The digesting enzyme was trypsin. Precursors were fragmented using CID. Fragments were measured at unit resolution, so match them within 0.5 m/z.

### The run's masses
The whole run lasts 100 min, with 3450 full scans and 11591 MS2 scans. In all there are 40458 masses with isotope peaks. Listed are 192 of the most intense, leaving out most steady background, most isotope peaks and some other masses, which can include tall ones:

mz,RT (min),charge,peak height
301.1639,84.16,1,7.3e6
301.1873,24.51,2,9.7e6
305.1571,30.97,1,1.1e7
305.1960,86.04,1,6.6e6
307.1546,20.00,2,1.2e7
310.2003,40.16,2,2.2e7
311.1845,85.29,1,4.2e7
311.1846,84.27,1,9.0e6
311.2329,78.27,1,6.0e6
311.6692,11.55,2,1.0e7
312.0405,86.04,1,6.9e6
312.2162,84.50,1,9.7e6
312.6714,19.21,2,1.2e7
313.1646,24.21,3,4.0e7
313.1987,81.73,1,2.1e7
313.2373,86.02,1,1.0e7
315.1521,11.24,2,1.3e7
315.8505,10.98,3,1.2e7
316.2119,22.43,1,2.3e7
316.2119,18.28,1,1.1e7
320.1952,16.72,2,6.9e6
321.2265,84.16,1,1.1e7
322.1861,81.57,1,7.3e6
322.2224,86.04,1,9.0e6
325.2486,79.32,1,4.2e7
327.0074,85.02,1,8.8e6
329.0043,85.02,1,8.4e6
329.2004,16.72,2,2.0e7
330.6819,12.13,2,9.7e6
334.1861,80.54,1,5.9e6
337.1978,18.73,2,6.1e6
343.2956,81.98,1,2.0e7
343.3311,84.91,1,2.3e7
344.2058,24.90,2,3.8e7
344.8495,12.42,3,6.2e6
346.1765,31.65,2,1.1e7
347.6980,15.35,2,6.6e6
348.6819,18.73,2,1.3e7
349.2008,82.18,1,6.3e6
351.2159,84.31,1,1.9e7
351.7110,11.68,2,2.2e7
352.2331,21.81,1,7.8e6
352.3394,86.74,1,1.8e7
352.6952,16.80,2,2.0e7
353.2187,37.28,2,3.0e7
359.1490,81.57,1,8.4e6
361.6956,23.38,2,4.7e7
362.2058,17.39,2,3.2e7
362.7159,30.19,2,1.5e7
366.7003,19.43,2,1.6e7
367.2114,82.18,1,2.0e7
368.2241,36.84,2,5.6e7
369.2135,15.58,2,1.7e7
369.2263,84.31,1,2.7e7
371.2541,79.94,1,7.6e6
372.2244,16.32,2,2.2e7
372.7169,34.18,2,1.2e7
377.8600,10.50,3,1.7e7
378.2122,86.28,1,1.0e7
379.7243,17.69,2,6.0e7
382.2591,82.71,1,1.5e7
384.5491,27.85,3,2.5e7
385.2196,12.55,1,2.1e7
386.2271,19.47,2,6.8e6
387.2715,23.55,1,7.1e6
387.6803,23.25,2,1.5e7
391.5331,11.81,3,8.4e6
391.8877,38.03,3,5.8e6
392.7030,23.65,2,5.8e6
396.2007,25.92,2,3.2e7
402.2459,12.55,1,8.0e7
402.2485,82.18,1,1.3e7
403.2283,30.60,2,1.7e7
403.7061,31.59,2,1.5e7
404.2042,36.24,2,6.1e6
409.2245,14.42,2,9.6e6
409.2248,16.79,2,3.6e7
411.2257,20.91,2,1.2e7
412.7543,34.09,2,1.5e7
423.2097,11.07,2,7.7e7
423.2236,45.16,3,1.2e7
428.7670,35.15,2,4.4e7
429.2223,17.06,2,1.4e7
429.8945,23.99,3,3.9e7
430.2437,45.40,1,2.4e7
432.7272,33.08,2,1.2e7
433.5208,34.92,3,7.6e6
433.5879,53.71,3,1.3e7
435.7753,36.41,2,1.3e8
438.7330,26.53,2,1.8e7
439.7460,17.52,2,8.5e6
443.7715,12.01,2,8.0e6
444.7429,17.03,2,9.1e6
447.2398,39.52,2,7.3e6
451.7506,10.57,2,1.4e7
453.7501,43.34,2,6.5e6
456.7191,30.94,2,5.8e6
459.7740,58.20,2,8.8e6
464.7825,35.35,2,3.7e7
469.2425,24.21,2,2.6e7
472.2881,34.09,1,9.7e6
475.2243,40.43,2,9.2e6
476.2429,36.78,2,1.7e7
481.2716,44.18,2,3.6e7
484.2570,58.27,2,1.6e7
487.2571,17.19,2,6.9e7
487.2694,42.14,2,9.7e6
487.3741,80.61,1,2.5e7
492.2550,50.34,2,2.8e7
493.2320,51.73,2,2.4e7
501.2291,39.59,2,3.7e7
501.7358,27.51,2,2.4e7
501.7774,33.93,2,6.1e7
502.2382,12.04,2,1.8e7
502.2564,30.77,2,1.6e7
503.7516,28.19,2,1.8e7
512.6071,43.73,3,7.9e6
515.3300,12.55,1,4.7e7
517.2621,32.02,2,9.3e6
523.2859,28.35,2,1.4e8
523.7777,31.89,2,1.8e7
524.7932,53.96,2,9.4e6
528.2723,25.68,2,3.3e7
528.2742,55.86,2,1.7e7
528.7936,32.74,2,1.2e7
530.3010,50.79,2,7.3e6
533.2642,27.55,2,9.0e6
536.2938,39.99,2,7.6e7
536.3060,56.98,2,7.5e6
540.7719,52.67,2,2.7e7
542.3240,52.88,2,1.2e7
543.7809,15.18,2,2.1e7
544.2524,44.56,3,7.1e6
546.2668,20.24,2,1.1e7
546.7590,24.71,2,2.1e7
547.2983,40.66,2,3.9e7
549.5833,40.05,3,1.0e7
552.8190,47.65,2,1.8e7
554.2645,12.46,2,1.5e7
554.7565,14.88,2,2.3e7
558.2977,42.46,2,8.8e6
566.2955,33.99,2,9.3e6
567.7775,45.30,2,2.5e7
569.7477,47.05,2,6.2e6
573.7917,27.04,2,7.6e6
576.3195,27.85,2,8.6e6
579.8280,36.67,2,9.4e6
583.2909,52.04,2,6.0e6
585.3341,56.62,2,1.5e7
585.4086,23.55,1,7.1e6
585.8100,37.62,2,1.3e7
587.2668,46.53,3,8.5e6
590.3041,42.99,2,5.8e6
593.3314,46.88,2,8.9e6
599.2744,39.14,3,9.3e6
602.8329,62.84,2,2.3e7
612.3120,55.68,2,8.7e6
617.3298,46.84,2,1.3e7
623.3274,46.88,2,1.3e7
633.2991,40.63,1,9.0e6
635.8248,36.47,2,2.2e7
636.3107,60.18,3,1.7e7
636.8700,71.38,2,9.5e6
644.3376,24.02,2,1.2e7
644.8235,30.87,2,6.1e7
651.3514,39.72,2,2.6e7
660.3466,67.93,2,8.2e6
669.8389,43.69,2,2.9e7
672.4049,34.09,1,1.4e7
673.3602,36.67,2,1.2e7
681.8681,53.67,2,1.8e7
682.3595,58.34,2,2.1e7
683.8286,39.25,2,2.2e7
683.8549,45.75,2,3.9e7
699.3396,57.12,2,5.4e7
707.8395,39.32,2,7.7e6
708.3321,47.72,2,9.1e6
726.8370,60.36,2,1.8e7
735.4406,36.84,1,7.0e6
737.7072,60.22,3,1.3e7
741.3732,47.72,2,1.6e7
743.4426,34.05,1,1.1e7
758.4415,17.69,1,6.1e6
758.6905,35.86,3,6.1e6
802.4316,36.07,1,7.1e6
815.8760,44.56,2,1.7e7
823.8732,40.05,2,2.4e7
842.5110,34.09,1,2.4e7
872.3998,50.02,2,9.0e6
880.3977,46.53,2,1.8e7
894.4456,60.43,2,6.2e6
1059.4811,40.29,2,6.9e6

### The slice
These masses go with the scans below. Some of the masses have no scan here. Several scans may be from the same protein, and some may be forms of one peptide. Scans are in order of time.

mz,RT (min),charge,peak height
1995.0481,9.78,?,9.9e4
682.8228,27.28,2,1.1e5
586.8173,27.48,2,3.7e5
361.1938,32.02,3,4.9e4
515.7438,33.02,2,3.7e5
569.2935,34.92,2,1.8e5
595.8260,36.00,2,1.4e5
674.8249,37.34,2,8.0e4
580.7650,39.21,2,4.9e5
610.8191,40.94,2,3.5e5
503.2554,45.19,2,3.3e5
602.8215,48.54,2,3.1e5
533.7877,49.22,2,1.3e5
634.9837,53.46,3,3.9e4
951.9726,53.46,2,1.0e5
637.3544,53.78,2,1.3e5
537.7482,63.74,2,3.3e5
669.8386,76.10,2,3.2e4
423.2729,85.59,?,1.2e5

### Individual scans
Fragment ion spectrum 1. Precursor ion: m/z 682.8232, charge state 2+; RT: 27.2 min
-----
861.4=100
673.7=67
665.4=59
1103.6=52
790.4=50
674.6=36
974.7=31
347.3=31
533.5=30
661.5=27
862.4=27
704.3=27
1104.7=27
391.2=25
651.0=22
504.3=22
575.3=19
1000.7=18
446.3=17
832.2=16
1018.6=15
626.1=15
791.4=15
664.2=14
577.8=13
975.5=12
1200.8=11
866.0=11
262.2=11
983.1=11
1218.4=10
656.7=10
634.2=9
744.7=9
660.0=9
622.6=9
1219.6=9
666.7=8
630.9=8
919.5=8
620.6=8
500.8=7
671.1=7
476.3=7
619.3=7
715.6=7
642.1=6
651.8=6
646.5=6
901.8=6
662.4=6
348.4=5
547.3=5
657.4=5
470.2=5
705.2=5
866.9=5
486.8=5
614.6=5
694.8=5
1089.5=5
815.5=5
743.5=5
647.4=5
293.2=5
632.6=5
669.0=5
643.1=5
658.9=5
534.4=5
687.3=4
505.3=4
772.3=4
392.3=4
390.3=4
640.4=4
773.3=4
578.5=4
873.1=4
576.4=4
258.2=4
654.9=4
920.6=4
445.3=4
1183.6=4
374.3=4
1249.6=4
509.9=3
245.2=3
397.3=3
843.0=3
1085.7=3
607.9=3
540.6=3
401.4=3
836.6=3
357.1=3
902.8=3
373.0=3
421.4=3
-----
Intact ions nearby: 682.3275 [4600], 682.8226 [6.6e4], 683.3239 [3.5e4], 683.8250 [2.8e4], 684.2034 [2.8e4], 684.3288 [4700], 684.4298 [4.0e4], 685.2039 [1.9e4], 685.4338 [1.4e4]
Best hit: NM[Oxidation]ELAEQSVAEK
ID confidence: 99%
Alternatives: none
Protein: Oligoendopeptidase, M3 family (SAMN02745229_00297, A0A1M5QFM5, Butyrivibrio fibrisolvens)
Ions assigned: 245.2: b2-NH3, 258.2: y2-H2O, 262.2: b2, 347.3: y3, 374.3: b3-NH3, 391.2: b3, 392.3: b3 iso1, 446.3: y4, 476.3: a4, 504.3: b4, 505.3: b4 iso1, 533.5: y5, 534.4: y5 iso1, 547.3: a5, 575.3: b5, 576.4: b5 iso1, 626.1: y11(2+), 661.5: y6, 662.4: y6 iso1, 673.7: precursor-H2O(2+), 687.3: b6-NH3, 704.3: b6, 705.2: b6 iso1, 790.4: y7, 791.4: y7 iso1, 815.5: b7-NH3, 861.4: y8, 862.4: y8 iso1, 919.5: b8, 920.6: b8 iso1, 974.7: y9, 975.5: y9 iso1, 1018.6: b9, 1085.7: y10-H2O, 1089.5: b10, 1103.6: y10, 1104.7: y10 iso1

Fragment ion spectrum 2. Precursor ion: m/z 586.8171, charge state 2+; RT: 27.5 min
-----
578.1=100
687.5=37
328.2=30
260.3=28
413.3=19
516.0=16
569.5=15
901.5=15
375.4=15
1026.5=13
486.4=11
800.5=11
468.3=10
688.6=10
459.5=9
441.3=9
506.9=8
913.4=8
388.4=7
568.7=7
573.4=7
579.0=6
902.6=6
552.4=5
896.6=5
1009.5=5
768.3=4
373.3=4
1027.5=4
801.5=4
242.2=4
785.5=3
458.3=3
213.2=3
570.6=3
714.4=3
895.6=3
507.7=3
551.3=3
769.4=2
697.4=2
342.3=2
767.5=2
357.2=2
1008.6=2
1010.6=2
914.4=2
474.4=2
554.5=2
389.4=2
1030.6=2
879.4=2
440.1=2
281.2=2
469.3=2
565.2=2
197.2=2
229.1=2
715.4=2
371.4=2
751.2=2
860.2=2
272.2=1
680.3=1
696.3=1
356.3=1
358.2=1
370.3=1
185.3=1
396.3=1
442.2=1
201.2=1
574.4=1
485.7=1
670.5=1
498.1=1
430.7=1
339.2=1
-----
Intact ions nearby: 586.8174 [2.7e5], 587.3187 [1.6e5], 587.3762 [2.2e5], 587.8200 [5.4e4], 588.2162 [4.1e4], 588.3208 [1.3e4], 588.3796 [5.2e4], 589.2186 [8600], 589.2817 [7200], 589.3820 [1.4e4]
Best hit: AAETLNNAQLK
ID confidence: 99%
Alternatives: none
Protein: Uncharacterized protein (SAMN02745229_01291, A0A1M5X4R9, Butyrivibrio fibrisolvens)
Ions assigned: 242.2: y2-H2O, 260.3: y2, 373.3: b4, 388.4: y3, 389.4: y3 iso1, 441.3: y4-H2O, 442.2: y4-H2O iso1, 458.3: a5, 459.5: y4, 468.3: b5-H2O, 469.3: b5-H2O iso1, 486.4: b5, 506.9: y9-H2O(2+), 516.0: y9(2+), 573.4: y5, 574.4: y5 iso1, 578.1: precursor-H2O(2+), 687.5: y6, 688.6: y6 iso1, 697.4: b7-NH3, 714.4: b7, 715.4: b7 iso1, 767.5: b8-H2O, 768.3: b8-NH3, 769.4: b8-NH3 iso1, 785.5: b8, 800.5: y7, 801.5: y7 iso1, 895.6: b9-H2O, 896.6: b9-NH3, 901.5: y8, 902.6: y8 iso1, 913.4: b9, 914.4: b9 iso1, 1008.6: b10-H2O, 1009.5: b10-NH3, 1010.6: b10-NH3 iso1, 1026.5: b10, 1027.5: b10 iso1

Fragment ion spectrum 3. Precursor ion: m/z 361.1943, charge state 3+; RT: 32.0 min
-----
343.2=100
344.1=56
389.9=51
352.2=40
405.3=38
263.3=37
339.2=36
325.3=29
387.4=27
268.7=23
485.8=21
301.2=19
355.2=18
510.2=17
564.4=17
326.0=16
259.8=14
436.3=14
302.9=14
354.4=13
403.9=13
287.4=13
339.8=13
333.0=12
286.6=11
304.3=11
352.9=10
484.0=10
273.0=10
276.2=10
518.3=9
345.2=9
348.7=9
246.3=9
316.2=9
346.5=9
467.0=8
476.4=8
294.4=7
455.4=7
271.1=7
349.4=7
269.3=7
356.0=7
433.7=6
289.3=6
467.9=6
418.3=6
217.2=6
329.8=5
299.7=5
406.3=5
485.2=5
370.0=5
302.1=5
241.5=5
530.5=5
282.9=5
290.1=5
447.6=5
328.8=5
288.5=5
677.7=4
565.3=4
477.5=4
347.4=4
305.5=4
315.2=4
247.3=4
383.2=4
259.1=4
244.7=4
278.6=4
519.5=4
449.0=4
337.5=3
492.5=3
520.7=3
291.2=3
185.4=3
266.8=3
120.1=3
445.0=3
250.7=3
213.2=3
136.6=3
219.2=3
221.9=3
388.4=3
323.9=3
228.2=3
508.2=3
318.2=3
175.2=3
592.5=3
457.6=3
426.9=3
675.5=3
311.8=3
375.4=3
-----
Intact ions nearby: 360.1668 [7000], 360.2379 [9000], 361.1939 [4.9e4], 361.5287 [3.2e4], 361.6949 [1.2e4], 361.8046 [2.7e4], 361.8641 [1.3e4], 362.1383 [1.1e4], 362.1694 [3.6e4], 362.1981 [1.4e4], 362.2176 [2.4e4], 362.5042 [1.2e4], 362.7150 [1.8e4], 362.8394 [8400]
Best hit: FRPYLEEK
ID confidence: 90%
Alternatives: none
Protein: Oligoendopeptidase, M3 family (SAMN02745229_00297, A0A1M5QFM5, Butyrivibrio fibrisolvens)
Ions assigned: 259.8: y4(2+), 276.2: y2 or a2, 304.3: b2, 339.2: b5(2+), 355.2: precursor-H2O(3+), 389.9: y6(2+), 403.9: b6(2+), 405.3: y3, 406.3: y3 iso1, 518.3: y4, 564.4: b4, 565.3: b4 iso1

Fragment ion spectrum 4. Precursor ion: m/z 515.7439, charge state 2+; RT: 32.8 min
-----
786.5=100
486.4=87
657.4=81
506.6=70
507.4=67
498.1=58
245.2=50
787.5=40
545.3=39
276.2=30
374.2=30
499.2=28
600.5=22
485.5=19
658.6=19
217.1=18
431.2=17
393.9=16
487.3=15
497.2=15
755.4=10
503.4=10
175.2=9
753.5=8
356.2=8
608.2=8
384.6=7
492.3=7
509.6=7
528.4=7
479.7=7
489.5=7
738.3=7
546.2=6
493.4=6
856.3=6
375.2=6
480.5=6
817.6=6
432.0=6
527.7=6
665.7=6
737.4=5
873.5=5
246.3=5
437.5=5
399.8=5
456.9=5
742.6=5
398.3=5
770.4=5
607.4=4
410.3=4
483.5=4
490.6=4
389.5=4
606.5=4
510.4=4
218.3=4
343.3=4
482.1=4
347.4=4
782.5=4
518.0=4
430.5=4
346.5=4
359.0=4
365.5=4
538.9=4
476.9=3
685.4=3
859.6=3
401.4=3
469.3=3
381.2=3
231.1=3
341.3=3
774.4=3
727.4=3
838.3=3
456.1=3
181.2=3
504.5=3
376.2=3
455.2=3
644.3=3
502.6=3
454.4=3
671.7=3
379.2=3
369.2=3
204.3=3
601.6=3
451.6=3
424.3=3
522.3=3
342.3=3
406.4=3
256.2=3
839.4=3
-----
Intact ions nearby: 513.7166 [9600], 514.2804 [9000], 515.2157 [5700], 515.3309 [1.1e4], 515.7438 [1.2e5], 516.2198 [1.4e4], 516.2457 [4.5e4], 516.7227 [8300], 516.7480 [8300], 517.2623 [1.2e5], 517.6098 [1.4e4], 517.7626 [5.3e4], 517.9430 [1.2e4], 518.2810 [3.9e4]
Best hit: DEEGNPLTR
ID confidence: 99%
Alternatives: none
Protein: Methionine synthase (SAMN02745229_03604, A0A1M6DX32, Butyrivibrio fibrisolvens)
Ions assigned: 175.2: y1, 217.1: a2, 245.2: b2, 276.2: y2, 356.2: b3-H2O, 374.2: b3, 375.2: b3 iso1, 393.9: y7(2+), 431.2: b4, 469.3: y4-NH3, 486.4: y4, 487.3: y4 iso1, 506.6: precursor-H2O(2+), 545.3: b5, 546.2: b5 iso1, 600.5: y5, 601.6: y5 iso1, 657.4: y6, 658.6: y6 iso1, 737.4: b7-H2O, 738.3: b7-NH3, 755.4: b7, 786.5: y7, 787.5: y7 iso1

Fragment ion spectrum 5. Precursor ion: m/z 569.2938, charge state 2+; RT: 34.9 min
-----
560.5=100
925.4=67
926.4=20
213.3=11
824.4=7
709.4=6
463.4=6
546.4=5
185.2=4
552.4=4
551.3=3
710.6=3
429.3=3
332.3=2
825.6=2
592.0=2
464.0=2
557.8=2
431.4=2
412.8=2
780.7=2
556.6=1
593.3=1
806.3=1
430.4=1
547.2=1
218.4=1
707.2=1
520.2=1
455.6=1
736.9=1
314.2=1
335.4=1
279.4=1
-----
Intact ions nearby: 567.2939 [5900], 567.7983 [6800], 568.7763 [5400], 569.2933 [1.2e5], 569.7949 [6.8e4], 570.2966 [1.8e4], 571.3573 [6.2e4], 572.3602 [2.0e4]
Best hit: IVTDYDVNAK
ID confidence: 99%
Alternatives: none
Protein: Zinc-ribbon domain-containing protein (SAMN02745229_03601, A0A1M6DWX7, Butyrivibrio fibrisolvens)
Ions assigned: 185.2: a2, 213.3: b2, 332.3: y3, 429.3: b4, 463.4: y8(2+), 546.4: y5, 560.5: precursor-H2O(2+), 709.4: y6, 824.4: y7, 925.4: y8, 926.4: y8 iso1

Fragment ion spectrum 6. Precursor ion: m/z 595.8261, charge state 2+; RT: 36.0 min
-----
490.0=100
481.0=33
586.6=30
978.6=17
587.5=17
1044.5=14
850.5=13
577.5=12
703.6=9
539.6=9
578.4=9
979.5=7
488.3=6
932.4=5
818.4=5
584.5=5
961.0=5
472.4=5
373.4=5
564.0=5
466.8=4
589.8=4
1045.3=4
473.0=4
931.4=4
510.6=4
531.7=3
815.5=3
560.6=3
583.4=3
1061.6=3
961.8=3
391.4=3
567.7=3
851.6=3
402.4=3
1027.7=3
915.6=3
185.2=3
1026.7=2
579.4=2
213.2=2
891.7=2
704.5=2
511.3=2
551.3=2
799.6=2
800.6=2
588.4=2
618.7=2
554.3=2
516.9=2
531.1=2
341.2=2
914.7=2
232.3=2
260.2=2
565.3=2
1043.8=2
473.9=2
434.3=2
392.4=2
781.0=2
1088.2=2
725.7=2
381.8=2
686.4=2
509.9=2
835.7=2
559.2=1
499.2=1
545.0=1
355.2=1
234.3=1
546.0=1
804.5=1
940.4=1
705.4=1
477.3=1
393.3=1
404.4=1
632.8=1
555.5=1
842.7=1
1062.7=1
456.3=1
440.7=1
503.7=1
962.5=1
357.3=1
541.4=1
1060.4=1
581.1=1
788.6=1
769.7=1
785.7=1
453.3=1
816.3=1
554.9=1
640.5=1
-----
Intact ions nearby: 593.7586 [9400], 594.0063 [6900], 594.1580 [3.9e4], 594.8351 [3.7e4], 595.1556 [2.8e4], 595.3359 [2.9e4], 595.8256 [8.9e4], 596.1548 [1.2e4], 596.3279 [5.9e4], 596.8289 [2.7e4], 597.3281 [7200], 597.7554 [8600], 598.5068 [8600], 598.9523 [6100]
Best hit: LVQM[Oxidation]NTDLIK
ID confidence: 99%
Alternatives: none
Protein: Methionine synthase (SAMN02745229_03604, A0A1M6DX32, Butyrivibrio fibrisolvens)
Ions assigned: 185.2: a2, 213.2: b2, 373.4: y3, 481.0: y8-H2O(2+), 490.0: y8(2+), 539.6: y9(2+), 584.5: b5-H2O, 586.6: precursor-H2O(2+), 703.6: y6, 704.5: y6 iso1, 818.4: b7, 850.5: y7, 851.6: y7 iso1, 931.4: b8, 978.6: y8, 979.5: y8 iso1, 1026.7: b9-H2O, 1044.5: b9, 1045.3: b9 iso1

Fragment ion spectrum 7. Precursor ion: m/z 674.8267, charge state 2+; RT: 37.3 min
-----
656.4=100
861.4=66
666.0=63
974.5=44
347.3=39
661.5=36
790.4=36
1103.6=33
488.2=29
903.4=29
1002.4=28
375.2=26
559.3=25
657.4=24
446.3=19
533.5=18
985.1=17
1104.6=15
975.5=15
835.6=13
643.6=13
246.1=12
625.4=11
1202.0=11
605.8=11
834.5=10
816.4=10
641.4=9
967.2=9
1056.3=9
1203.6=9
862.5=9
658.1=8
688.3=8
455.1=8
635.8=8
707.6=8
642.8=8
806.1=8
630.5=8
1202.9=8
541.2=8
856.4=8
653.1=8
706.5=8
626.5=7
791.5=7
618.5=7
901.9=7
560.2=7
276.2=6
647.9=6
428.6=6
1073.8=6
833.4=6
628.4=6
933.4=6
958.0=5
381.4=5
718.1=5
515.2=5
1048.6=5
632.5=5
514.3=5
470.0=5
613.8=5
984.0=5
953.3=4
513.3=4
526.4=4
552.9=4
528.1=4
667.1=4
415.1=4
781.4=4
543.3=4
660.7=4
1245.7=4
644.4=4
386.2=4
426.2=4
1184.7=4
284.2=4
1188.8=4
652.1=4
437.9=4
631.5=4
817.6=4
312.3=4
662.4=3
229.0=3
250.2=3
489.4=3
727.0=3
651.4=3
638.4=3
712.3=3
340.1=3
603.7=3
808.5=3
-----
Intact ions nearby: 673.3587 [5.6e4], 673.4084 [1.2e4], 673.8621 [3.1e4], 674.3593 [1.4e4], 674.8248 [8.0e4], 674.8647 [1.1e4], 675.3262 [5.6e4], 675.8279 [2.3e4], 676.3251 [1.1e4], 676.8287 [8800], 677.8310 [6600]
Against scan 1, the neutral mass is about 15.99 Da lighter. Shared peaks include that scan's y3, y4, y5, y6, y7, y8, y9 and y10. Shifted by that mass: scan 1's b2 to 246.1, b3 to 375.2, b4 to 488.2, b5 to 559.3, b6 to 688.3.
Best hit: NMELAEQSVAEK
ID confidence: 99%
Alternatives: none
Protein: Oligoendopeptidase, M3 family (SAMN02745229_00297, A0A1M5QFM5, Butyrivibrio fibrisolvens)
Ions assigned: 229.0: b2-NH3, 246.1: b2, 276.2: y2, 347.3: y3, 375.2: b3, 446.3: y4, 488.2: b4, 489.4: b4 iso1, 533.5: y5, 541.2: b5-H2O, 559.3: b5, 560.2: b5 iso1, 661.5: y6, 662.4: y6 iso1, 666.0: precursor-H2O(2+), 688.3: b6, 790.4: y7, 791.5: y7 iso1, 816.4: b7, 861.4: y8, 862.5: y8 iso1, 903.4: b8, 974.5: y9, 975.5: y9 iso1, 1002.4: b9, 1103.6: y10, 1104.6: y10 iso1

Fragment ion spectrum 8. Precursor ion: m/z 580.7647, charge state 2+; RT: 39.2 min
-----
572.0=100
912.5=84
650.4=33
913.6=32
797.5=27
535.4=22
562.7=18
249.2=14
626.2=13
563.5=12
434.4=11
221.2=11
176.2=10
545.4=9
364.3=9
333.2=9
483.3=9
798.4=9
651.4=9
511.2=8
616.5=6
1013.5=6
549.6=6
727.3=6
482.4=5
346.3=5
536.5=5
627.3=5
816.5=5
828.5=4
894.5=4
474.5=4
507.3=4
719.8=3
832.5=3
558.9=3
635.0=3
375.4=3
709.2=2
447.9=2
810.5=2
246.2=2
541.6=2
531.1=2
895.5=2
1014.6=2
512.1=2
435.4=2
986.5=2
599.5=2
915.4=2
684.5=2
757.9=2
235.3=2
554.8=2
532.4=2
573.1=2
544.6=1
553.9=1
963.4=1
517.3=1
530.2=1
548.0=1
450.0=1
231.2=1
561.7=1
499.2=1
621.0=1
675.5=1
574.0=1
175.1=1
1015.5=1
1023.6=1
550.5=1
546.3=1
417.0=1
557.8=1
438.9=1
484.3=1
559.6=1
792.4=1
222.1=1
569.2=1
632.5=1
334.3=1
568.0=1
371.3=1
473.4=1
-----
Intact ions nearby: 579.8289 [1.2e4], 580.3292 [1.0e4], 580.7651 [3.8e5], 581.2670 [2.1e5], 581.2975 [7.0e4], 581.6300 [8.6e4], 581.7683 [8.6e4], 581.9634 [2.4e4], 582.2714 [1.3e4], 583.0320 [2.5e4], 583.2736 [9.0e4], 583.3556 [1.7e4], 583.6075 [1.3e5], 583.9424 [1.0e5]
Best hit: FTDFDTTSAR
ID confidence: 99%
Alternatives: none
Protein: Methionine synthase (SAMN02745229_03604, A0A1M6DX32, Butyrivibrio fibrisolvens)
Ions assigned: 221.2: a2, 246.2: y2, 249.2: b2, 333.2: y3, 346.3: b3-H2O, 364.3: b3, 434.4: y4, 435.4: y4 iso1, 483.3: a4, 507.3: y9(2+), 511.2: b4, 512.1: b4 iso1, 535.4: y5, 536.5: y5 iso1, 572.0: precursor-H2O(2+), 626.2: b5, 627.3: b5 iso1, 650.4: y6, 651.4: y6 iso1, 727.3: b6, 797.5: y7, 798.4: y7 iso1, 810.5: b7-H2O, 828.5: b7, 894.5: y8-H2O, 912.5: y8, 913.6: y8 iso1, 986.5: b9, 1013.5: y9, 1014.6: y9 iso1

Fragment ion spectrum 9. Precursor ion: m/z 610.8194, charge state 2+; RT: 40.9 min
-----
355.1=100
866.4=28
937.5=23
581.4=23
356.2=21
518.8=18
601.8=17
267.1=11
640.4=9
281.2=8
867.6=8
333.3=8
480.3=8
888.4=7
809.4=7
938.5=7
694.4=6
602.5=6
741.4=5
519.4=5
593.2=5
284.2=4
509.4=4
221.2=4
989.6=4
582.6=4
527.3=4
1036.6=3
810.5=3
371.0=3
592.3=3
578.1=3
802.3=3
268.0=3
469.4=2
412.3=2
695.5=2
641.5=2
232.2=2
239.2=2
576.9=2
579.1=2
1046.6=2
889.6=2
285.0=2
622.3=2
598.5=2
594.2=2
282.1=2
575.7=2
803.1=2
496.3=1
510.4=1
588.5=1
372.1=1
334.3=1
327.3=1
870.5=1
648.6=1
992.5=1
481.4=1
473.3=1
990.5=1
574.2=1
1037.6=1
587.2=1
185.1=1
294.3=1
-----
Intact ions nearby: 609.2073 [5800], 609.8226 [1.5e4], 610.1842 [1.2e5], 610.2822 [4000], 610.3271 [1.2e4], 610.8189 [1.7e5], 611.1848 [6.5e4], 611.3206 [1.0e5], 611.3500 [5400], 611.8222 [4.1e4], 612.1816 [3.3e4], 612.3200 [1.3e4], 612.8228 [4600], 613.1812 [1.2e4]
Best hit: ALVAGDITM[Oxidation]TGR
ID confidence: 99%
Alternatives: none
Protein: Methionine synthase (SAMN02745229_03604, A0A1M6DX32, Butyrivibrio fibrisolvens)
Ions assigned: 232.2: y2, 284.2: b3, 333.3: y3, 355.1: b4, 356.2: b4 iso1, 412.3: b5, 469.4: y9(2+), 480.3: y4, 481.4: y4 iso1, 509.4: b6-H2O, 510.4: b6-H2O iso1, 518.8: y10(2+), 527.3: b6, 581.4: y5, 601.8: precursor-H2O(2+), 640.4: b7, 641.5: b7 iso1, 694.4: y6, 695.5: y6 iso1, 741.4: b8, 809.4: y7, 810.5: y7 iso1, 866.4: y8, 867.6: y8 iso1, 888.4: b9, 889.6: b9 iso1, 937.5: y9, 938.5: y9 iso1, 989.6: b10, 990.5: b10 iso1, 1036.6: y10, 1037.6: y10 iso1

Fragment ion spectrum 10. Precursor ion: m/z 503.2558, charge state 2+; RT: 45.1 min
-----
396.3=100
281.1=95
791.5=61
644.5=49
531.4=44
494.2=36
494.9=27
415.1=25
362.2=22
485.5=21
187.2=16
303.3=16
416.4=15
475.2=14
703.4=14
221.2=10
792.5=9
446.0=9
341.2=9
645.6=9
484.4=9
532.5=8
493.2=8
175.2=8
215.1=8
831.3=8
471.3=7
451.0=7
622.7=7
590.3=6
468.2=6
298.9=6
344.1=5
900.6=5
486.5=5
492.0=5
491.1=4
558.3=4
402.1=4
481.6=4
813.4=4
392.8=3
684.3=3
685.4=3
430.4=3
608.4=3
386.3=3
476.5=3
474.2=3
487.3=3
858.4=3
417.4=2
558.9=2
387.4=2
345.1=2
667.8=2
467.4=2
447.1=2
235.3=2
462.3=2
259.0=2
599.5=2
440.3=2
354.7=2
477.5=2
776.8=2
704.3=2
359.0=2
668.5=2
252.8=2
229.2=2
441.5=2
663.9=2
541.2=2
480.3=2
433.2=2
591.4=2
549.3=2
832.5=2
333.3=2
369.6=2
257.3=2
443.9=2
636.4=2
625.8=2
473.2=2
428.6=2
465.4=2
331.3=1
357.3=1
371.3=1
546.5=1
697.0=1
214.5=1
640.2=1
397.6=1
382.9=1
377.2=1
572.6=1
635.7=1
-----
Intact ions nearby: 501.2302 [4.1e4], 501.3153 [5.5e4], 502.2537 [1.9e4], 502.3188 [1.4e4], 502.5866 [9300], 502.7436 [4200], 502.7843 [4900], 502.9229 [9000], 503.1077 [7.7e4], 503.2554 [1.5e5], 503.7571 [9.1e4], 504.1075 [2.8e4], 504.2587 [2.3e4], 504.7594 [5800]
Best hit: DVM[Oxidation]IDLQR
ID confidence: 99%
Alternatives: none
Protein: Methionine synthase (SAMN02745229_03604, A0A1M6DX32, Butyrivibrio fibrisolvens)
Ions assigned: 175.2: y1, 187.2: a2, 215.1: b2, 303.3: y2, 344.1: b3-H2O, 362.2: b3, 396.3: y6(2+), 416.4: y3, 417.4: y3 iso1, 446.0: y7(2+), 475.2: b4, 494.2: precursor-H2O(2+), 531.4: y4, 532.5: y4 iso1, 590.3: b5, 591.4: b5 iso1, 644.5: y5, 645.6: y5 iso1, 703.4: b6, 704.3: b6 iso1, 791.5: y6, 792.5: y6 iso1, 813.4: b7-H2O

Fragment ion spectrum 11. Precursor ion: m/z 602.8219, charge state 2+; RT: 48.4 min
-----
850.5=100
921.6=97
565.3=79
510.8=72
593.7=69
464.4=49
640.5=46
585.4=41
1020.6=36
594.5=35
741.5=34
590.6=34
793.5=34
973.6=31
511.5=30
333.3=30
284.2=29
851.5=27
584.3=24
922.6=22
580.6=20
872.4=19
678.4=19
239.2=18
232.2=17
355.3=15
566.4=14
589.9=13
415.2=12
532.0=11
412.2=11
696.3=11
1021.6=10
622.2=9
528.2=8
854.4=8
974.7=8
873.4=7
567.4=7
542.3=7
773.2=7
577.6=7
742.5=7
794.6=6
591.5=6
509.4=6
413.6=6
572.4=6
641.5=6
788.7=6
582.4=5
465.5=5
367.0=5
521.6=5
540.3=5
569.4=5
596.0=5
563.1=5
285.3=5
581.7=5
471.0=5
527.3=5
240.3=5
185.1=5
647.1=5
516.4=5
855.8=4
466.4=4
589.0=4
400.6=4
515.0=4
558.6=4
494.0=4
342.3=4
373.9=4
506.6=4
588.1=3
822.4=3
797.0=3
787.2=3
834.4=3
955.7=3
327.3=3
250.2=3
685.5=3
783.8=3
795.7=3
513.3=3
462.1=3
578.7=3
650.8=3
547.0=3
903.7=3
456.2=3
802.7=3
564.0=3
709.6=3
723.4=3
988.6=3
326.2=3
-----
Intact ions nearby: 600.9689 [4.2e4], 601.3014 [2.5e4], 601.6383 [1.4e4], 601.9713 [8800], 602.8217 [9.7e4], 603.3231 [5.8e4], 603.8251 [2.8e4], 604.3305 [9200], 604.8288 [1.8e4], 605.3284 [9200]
Against scan 9, the neutral mass is about 15.99 Da lighter. The peaks in common include scan 9's b3, b4, b5, b6, b7, b8, y2 and y3. Moved by the same mass: scan 9's b9 to 872.4, b10 to 973.6, y4 to 464.4, y5 to 565.3, y6 to 678.4.
Best hit: ALVAGDITMTGR
ID confidence: 99%
Alternatives: none
Protein: Methionine synthase (SAMN02745229_03604, A0A1M6DX32, Butyrivibrio fibrisolvens)
Ions assigned: 232.2: y2, 284.2: b3, 327.3: a4, 333.3: y3, 355.3: b4, 412.2: b5, 464.4: y4, 465.5: y4 iso1, 509.4: b6-H2O, 510.8: y10(2+), 527.3: b6, 565.3: y5, 566.4: y5 iso1, 593.7: precursor-H2O(2+), 640.5: b7, 641.5: b7 iso1, 678.4: y6, 741.5: b8, 742.5: b8 iso1, 793.5: y7, 794.6: y7 iso1, 850.5: y8, 851.5: y8 iso1, 872.4: b9, 873.4: b9 iso1, 921.6: y9, 922.6: y9 iso1, 973.6: b10, 974.7: b10 iso1, 1020.6: y10, 1021.6: y10 iso1

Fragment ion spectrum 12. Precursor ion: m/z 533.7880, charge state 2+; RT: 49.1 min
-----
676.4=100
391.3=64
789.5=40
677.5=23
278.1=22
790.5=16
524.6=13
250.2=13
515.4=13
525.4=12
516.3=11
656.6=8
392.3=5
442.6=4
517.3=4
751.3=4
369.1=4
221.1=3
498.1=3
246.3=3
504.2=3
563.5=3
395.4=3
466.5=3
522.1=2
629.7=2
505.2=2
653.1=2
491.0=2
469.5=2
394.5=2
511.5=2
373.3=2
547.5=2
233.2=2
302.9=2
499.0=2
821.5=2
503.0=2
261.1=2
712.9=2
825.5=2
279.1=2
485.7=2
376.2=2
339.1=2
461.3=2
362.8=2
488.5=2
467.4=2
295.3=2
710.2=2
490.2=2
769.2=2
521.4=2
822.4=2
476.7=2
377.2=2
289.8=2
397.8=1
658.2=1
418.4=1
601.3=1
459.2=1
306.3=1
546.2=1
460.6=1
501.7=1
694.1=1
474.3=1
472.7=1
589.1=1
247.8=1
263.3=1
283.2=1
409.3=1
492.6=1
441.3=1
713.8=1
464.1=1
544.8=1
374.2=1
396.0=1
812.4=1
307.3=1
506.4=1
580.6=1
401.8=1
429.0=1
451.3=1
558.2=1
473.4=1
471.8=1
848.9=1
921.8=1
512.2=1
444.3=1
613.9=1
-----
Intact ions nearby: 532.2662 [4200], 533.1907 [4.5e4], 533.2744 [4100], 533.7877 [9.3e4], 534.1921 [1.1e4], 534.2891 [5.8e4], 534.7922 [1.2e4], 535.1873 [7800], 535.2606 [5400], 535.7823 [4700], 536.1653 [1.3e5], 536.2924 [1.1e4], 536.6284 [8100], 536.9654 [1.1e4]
Best hit: NYLPLGYAR
ID confidence: 99%
Alternatives: none
Protein: Oligoendopeptidase, M3 family (SAMN02745229_00297, A0A1M5QFM5, Butyrivibrio fibrisolvens)
Ions assigned: 246.3: y2, 250.2: a2, 278.1: b2, 391.3: b3, 395.4: y7(2+), 466.5: y4, 524.6: precursor-H2O(2+), 676.4: y6, 677.5: y6 iso1, 789.5: y7, 790.5: y7 iso1

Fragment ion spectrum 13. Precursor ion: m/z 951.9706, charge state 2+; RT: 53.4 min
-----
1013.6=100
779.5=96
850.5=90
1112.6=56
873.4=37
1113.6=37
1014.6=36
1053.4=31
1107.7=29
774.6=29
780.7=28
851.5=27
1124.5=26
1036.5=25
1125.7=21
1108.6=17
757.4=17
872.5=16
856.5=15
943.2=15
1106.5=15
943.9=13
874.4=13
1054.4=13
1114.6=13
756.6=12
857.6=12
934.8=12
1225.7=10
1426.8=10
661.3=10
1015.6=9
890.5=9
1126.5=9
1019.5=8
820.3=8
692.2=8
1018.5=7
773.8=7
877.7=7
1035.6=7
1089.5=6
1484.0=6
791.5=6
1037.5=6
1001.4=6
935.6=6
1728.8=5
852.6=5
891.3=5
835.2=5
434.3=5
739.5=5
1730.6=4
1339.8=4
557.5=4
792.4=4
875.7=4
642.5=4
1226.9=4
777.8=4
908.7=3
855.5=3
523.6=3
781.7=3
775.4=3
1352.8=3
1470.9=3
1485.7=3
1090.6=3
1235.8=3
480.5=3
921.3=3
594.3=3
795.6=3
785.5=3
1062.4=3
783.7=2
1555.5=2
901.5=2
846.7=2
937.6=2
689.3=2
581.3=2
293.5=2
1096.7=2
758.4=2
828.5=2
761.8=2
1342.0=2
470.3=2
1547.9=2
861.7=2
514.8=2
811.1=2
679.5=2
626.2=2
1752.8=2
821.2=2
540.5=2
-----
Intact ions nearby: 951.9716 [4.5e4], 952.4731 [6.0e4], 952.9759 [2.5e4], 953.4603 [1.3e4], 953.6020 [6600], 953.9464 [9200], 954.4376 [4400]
Best hit: YANAGSNIVYAPTFTASR
ID confidence: 99%
Alternatives: none
Protein: Methionine synthase (SAMN02745229_03604, A0A1M6DX32, Butyrivibrio fibrisolvens)
Ions assigned: 434.3: y4, 581.3: y5, 661.3: b7-NH3 or y12-H2O(2+), 779.5: y7, 780.7: y7 iso1, 791.5: b8, 792.4: b8 iso1, 835.2: y16(2+), 850.5: y8, 851.5: y8 iso1, 872.5: b9-H2O, 873.4: b9-NH3, 874.4: b9-NH3 iso1, 890.5: b9, 943.2: precursor-H2O(2+), 1013.6: y9, 1014.6: y9 iso1, 1035.6: b10-H2O, 1036.5: b10-NH3, 1037.5: b10-NH3 iso1, 1053.4: b10, 1054.4: b10 iso1, 1106.5: b11-H2O, 1112.6: y10, 1113.6: y10 iso1, 1124.5: b11, 1125.7: b11 iso1, 1225.7: y11, 1226.9: y11 iso1, 1339.8: y12, 1426.8: y13, 1728.8: b17

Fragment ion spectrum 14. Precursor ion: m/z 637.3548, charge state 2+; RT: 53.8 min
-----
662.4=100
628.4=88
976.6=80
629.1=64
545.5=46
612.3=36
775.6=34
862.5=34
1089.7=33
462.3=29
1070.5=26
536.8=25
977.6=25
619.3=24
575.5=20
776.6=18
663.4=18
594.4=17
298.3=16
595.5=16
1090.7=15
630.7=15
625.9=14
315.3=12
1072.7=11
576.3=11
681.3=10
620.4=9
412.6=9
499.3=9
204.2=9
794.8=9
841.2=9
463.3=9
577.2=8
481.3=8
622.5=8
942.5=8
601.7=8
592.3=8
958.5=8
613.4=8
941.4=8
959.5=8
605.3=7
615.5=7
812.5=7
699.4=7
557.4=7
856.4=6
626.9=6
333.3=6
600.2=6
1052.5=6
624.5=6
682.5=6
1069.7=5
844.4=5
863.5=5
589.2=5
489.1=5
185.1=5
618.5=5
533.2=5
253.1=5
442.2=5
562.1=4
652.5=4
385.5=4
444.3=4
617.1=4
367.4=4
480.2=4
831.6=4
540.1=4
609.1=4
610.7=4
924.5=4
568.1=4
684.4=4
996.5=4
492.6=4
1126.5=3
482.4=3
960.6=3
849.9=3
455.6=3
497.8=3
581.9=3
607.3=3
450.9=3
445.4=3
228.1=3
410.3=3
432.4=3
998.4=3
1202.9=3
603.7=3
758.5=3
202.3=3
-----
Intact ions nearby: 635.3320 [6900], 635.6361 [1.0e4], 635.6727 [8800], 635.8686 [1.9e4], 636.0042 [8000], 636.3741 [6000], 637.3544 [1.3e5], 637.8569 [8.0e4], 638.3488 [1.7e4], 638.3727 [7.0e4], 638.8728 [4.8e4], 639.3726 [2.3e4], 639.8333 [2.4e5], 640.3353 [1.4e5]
Best hit: ALINSISLEEGK
ID confidence: 99%
Alternatives: none
Protein: Methionine synthase (SAMN02745229_03604, A0A1M6DX32, Butyrivibrio fibrisolvens)
Ions assigned: 185.1: b2, 204.2: y2, 298.3: b3, 315.3: y3-H2O, 333.3: y3, 444.3: y4-H2O, 462.3: y4, 463.3: y4 iso1, 481.3: b5-H2O, 499.3: b5, 545.5: y10(2+), 557.4: y5-H2O, 594.4: b6-H2O, 612.3: b6, 613.4: b6 iso1, 628.4: precursor-H2O(2+), 662.4: y6, 663.4: y6 iso1, 699.4: b7, 758.5: y7-NH3, 775.6: y7, 776.6: y7 iso1, 812.5: b8, 844.4: y8-H2O, 862.5: y8, 863.5: y8 iso1, 924.5: b9-NH3, 976.6: y9, 977.6: y9 iso1, 1070.5: b10, 1089.7: y10, 1090.7: y10 iso1

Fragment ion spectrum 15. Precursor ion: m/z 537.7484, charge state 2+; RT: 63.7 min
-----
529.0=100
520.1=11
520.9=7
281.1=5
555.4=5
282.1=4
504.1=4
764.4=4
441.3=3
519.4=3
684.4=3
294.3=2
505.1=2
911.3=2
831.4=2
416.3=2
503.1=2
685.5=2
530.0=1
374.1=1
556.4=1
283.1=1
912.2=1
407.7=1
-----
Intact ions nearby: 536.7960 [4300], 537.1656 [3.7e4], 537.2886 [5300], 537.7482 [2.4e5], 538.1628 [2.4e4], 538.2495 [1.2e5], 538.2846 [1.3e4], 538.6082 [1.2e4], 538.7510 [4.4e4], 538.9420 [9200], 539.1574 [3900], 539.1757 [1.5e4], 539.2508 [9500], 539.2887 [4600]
Best hit: QDFENFFK
ID confidence: 95%
Alternatives: none
Protein: Methionine synthase (SAMN02745229_03604, A0A1M6DX32, Butyrivibrio fibrisolvens)
Ions assigned: 294.3: y2, 441.3: y3, 520.1: b4, 529.0: precursor-H2O(2+), 555.4: y4, 556.4: y4 iso1, 684.4: y5, 764.4: b6-NH3, 831.4: y6, 911.3: b7-NH3, 912.2: b7-NH3 iso1

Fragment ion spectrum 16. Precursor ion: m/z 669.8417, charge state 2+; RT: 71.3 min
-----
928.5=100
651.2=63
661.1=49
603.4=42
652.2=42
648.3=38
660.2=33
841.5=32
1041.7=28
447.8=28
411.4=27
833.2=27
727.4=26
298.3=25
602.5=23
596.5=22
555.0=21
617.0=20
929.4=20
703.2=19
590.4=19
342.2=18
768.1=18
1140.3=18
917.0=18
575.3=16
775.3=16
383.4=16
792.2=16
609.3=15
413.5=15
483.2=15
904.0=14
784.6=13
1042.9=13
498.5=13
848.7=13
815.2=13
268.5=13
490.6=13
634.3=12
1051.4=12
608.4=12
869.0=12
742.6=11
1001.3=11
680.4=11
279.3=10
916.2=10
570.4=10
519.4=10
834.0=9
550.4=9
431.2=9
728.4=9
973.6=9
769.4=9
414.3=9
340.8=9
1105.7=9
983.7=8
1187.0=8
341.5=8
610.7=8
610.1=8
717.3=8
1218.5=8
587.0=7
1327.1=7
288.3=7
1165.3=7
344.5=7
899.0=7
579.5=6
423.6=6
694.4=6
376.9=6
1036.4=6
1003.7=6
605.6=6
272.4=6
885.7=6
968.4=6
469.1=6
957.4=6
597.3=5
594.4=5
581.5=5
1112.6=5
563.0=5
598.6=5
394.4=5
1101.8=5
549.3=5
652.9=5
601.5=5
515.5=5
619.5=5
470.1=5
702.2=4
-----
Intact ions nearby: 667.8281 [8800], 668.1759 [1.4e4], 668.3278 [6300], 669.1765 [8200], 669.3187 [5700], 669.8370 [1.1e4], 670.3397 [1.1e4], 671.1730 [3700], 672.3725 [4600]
Best hit: no peptide assigned

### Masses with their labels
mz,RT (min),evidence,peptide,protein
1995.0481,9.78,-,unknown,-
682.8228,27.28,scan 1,NM[Oxidation]ELAEQSVAEK,"Oligoendopeptidase, M3 family (A0A1M5QFM5)"
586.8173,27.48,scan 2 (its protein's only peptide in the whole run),AAETLNNAQLK,Uncharacterized protein (A0A1M5X4R9) (rests on one peptide)
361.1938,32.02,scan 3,FRPYLEEK,"Oligoendopeptidase, M3 family (A0A1M5QFM5)"
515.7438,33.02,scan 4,DEEGNPLTR,Methionine synthase (A0A1M6DX32)
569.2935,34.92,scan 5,IVTDYDVNAK,Zinc-ribbon domain-containing protein (A0A1M6DWX7)
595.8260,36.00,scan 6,LVQM[Oxidation]NTDLIK,Methionine synthase (A0A1M6DX32)
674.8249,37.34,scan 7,NMELAEQSVAEK,"Oligoendopeptidase, M3 family (A0A1M5QFM5)"
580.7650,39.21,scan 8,FTDFDTTSAR,Methionine synthase (A0A1M6DX32)
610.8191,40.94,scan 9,ALVAGDITM[Oxidation]TGR,Methionine synthase (A0A1M6DX32)
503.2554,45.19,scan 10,DVM[Oxidation]IDLQR,Methionine synthase (A0A1M6DX32)
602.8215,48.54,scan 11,ALVAGDITMTGR,Methionine synthase (A0A1M6DX32)
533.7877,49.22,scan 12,NYLPLGYAR,"Oligoendopeptidase, M3 family (A0A1M5QFM5)"
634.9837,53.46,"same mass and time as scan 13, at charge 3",YANAGSNIVYAPTFTASR,Methionine synthase (A0A1M6DX32)
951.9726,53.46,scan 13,YANAGSNIVYAPTFTASR,Methionine synthase (A0A1M6DX32)
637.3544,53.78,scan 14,ALINSISLEEGK,Methionine synthase (A0A1M6DX32)
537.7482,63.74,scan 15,QDFENFFK,Methionine synthase (A0A1M6DX32)
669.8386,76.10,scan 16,unknown,-
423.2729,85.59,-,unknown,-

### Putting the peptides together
- Scans 1, 3, 7 and 12: 3 peptides of Oligoendopeptidase, M3 family (SAMN02745229_00297, A0A1M5QFM5, Butyrivibrio fibrisolvens). These scans cover residues 100-107, 115-126 and 214-222 of its 558 residues.
- Scans 4, 6, 8, 9, 10, 11, 13, 14 and 15: 8 peptides of Methionine synthase (SAMN02745229_03604, A0A1M6DX32, Butyrivibrio fibrisolvens). These scans cover residues 4-11, 46-53, 55-72, 84-93, 103-114, 289-307 and 423-434 of its 837 residues.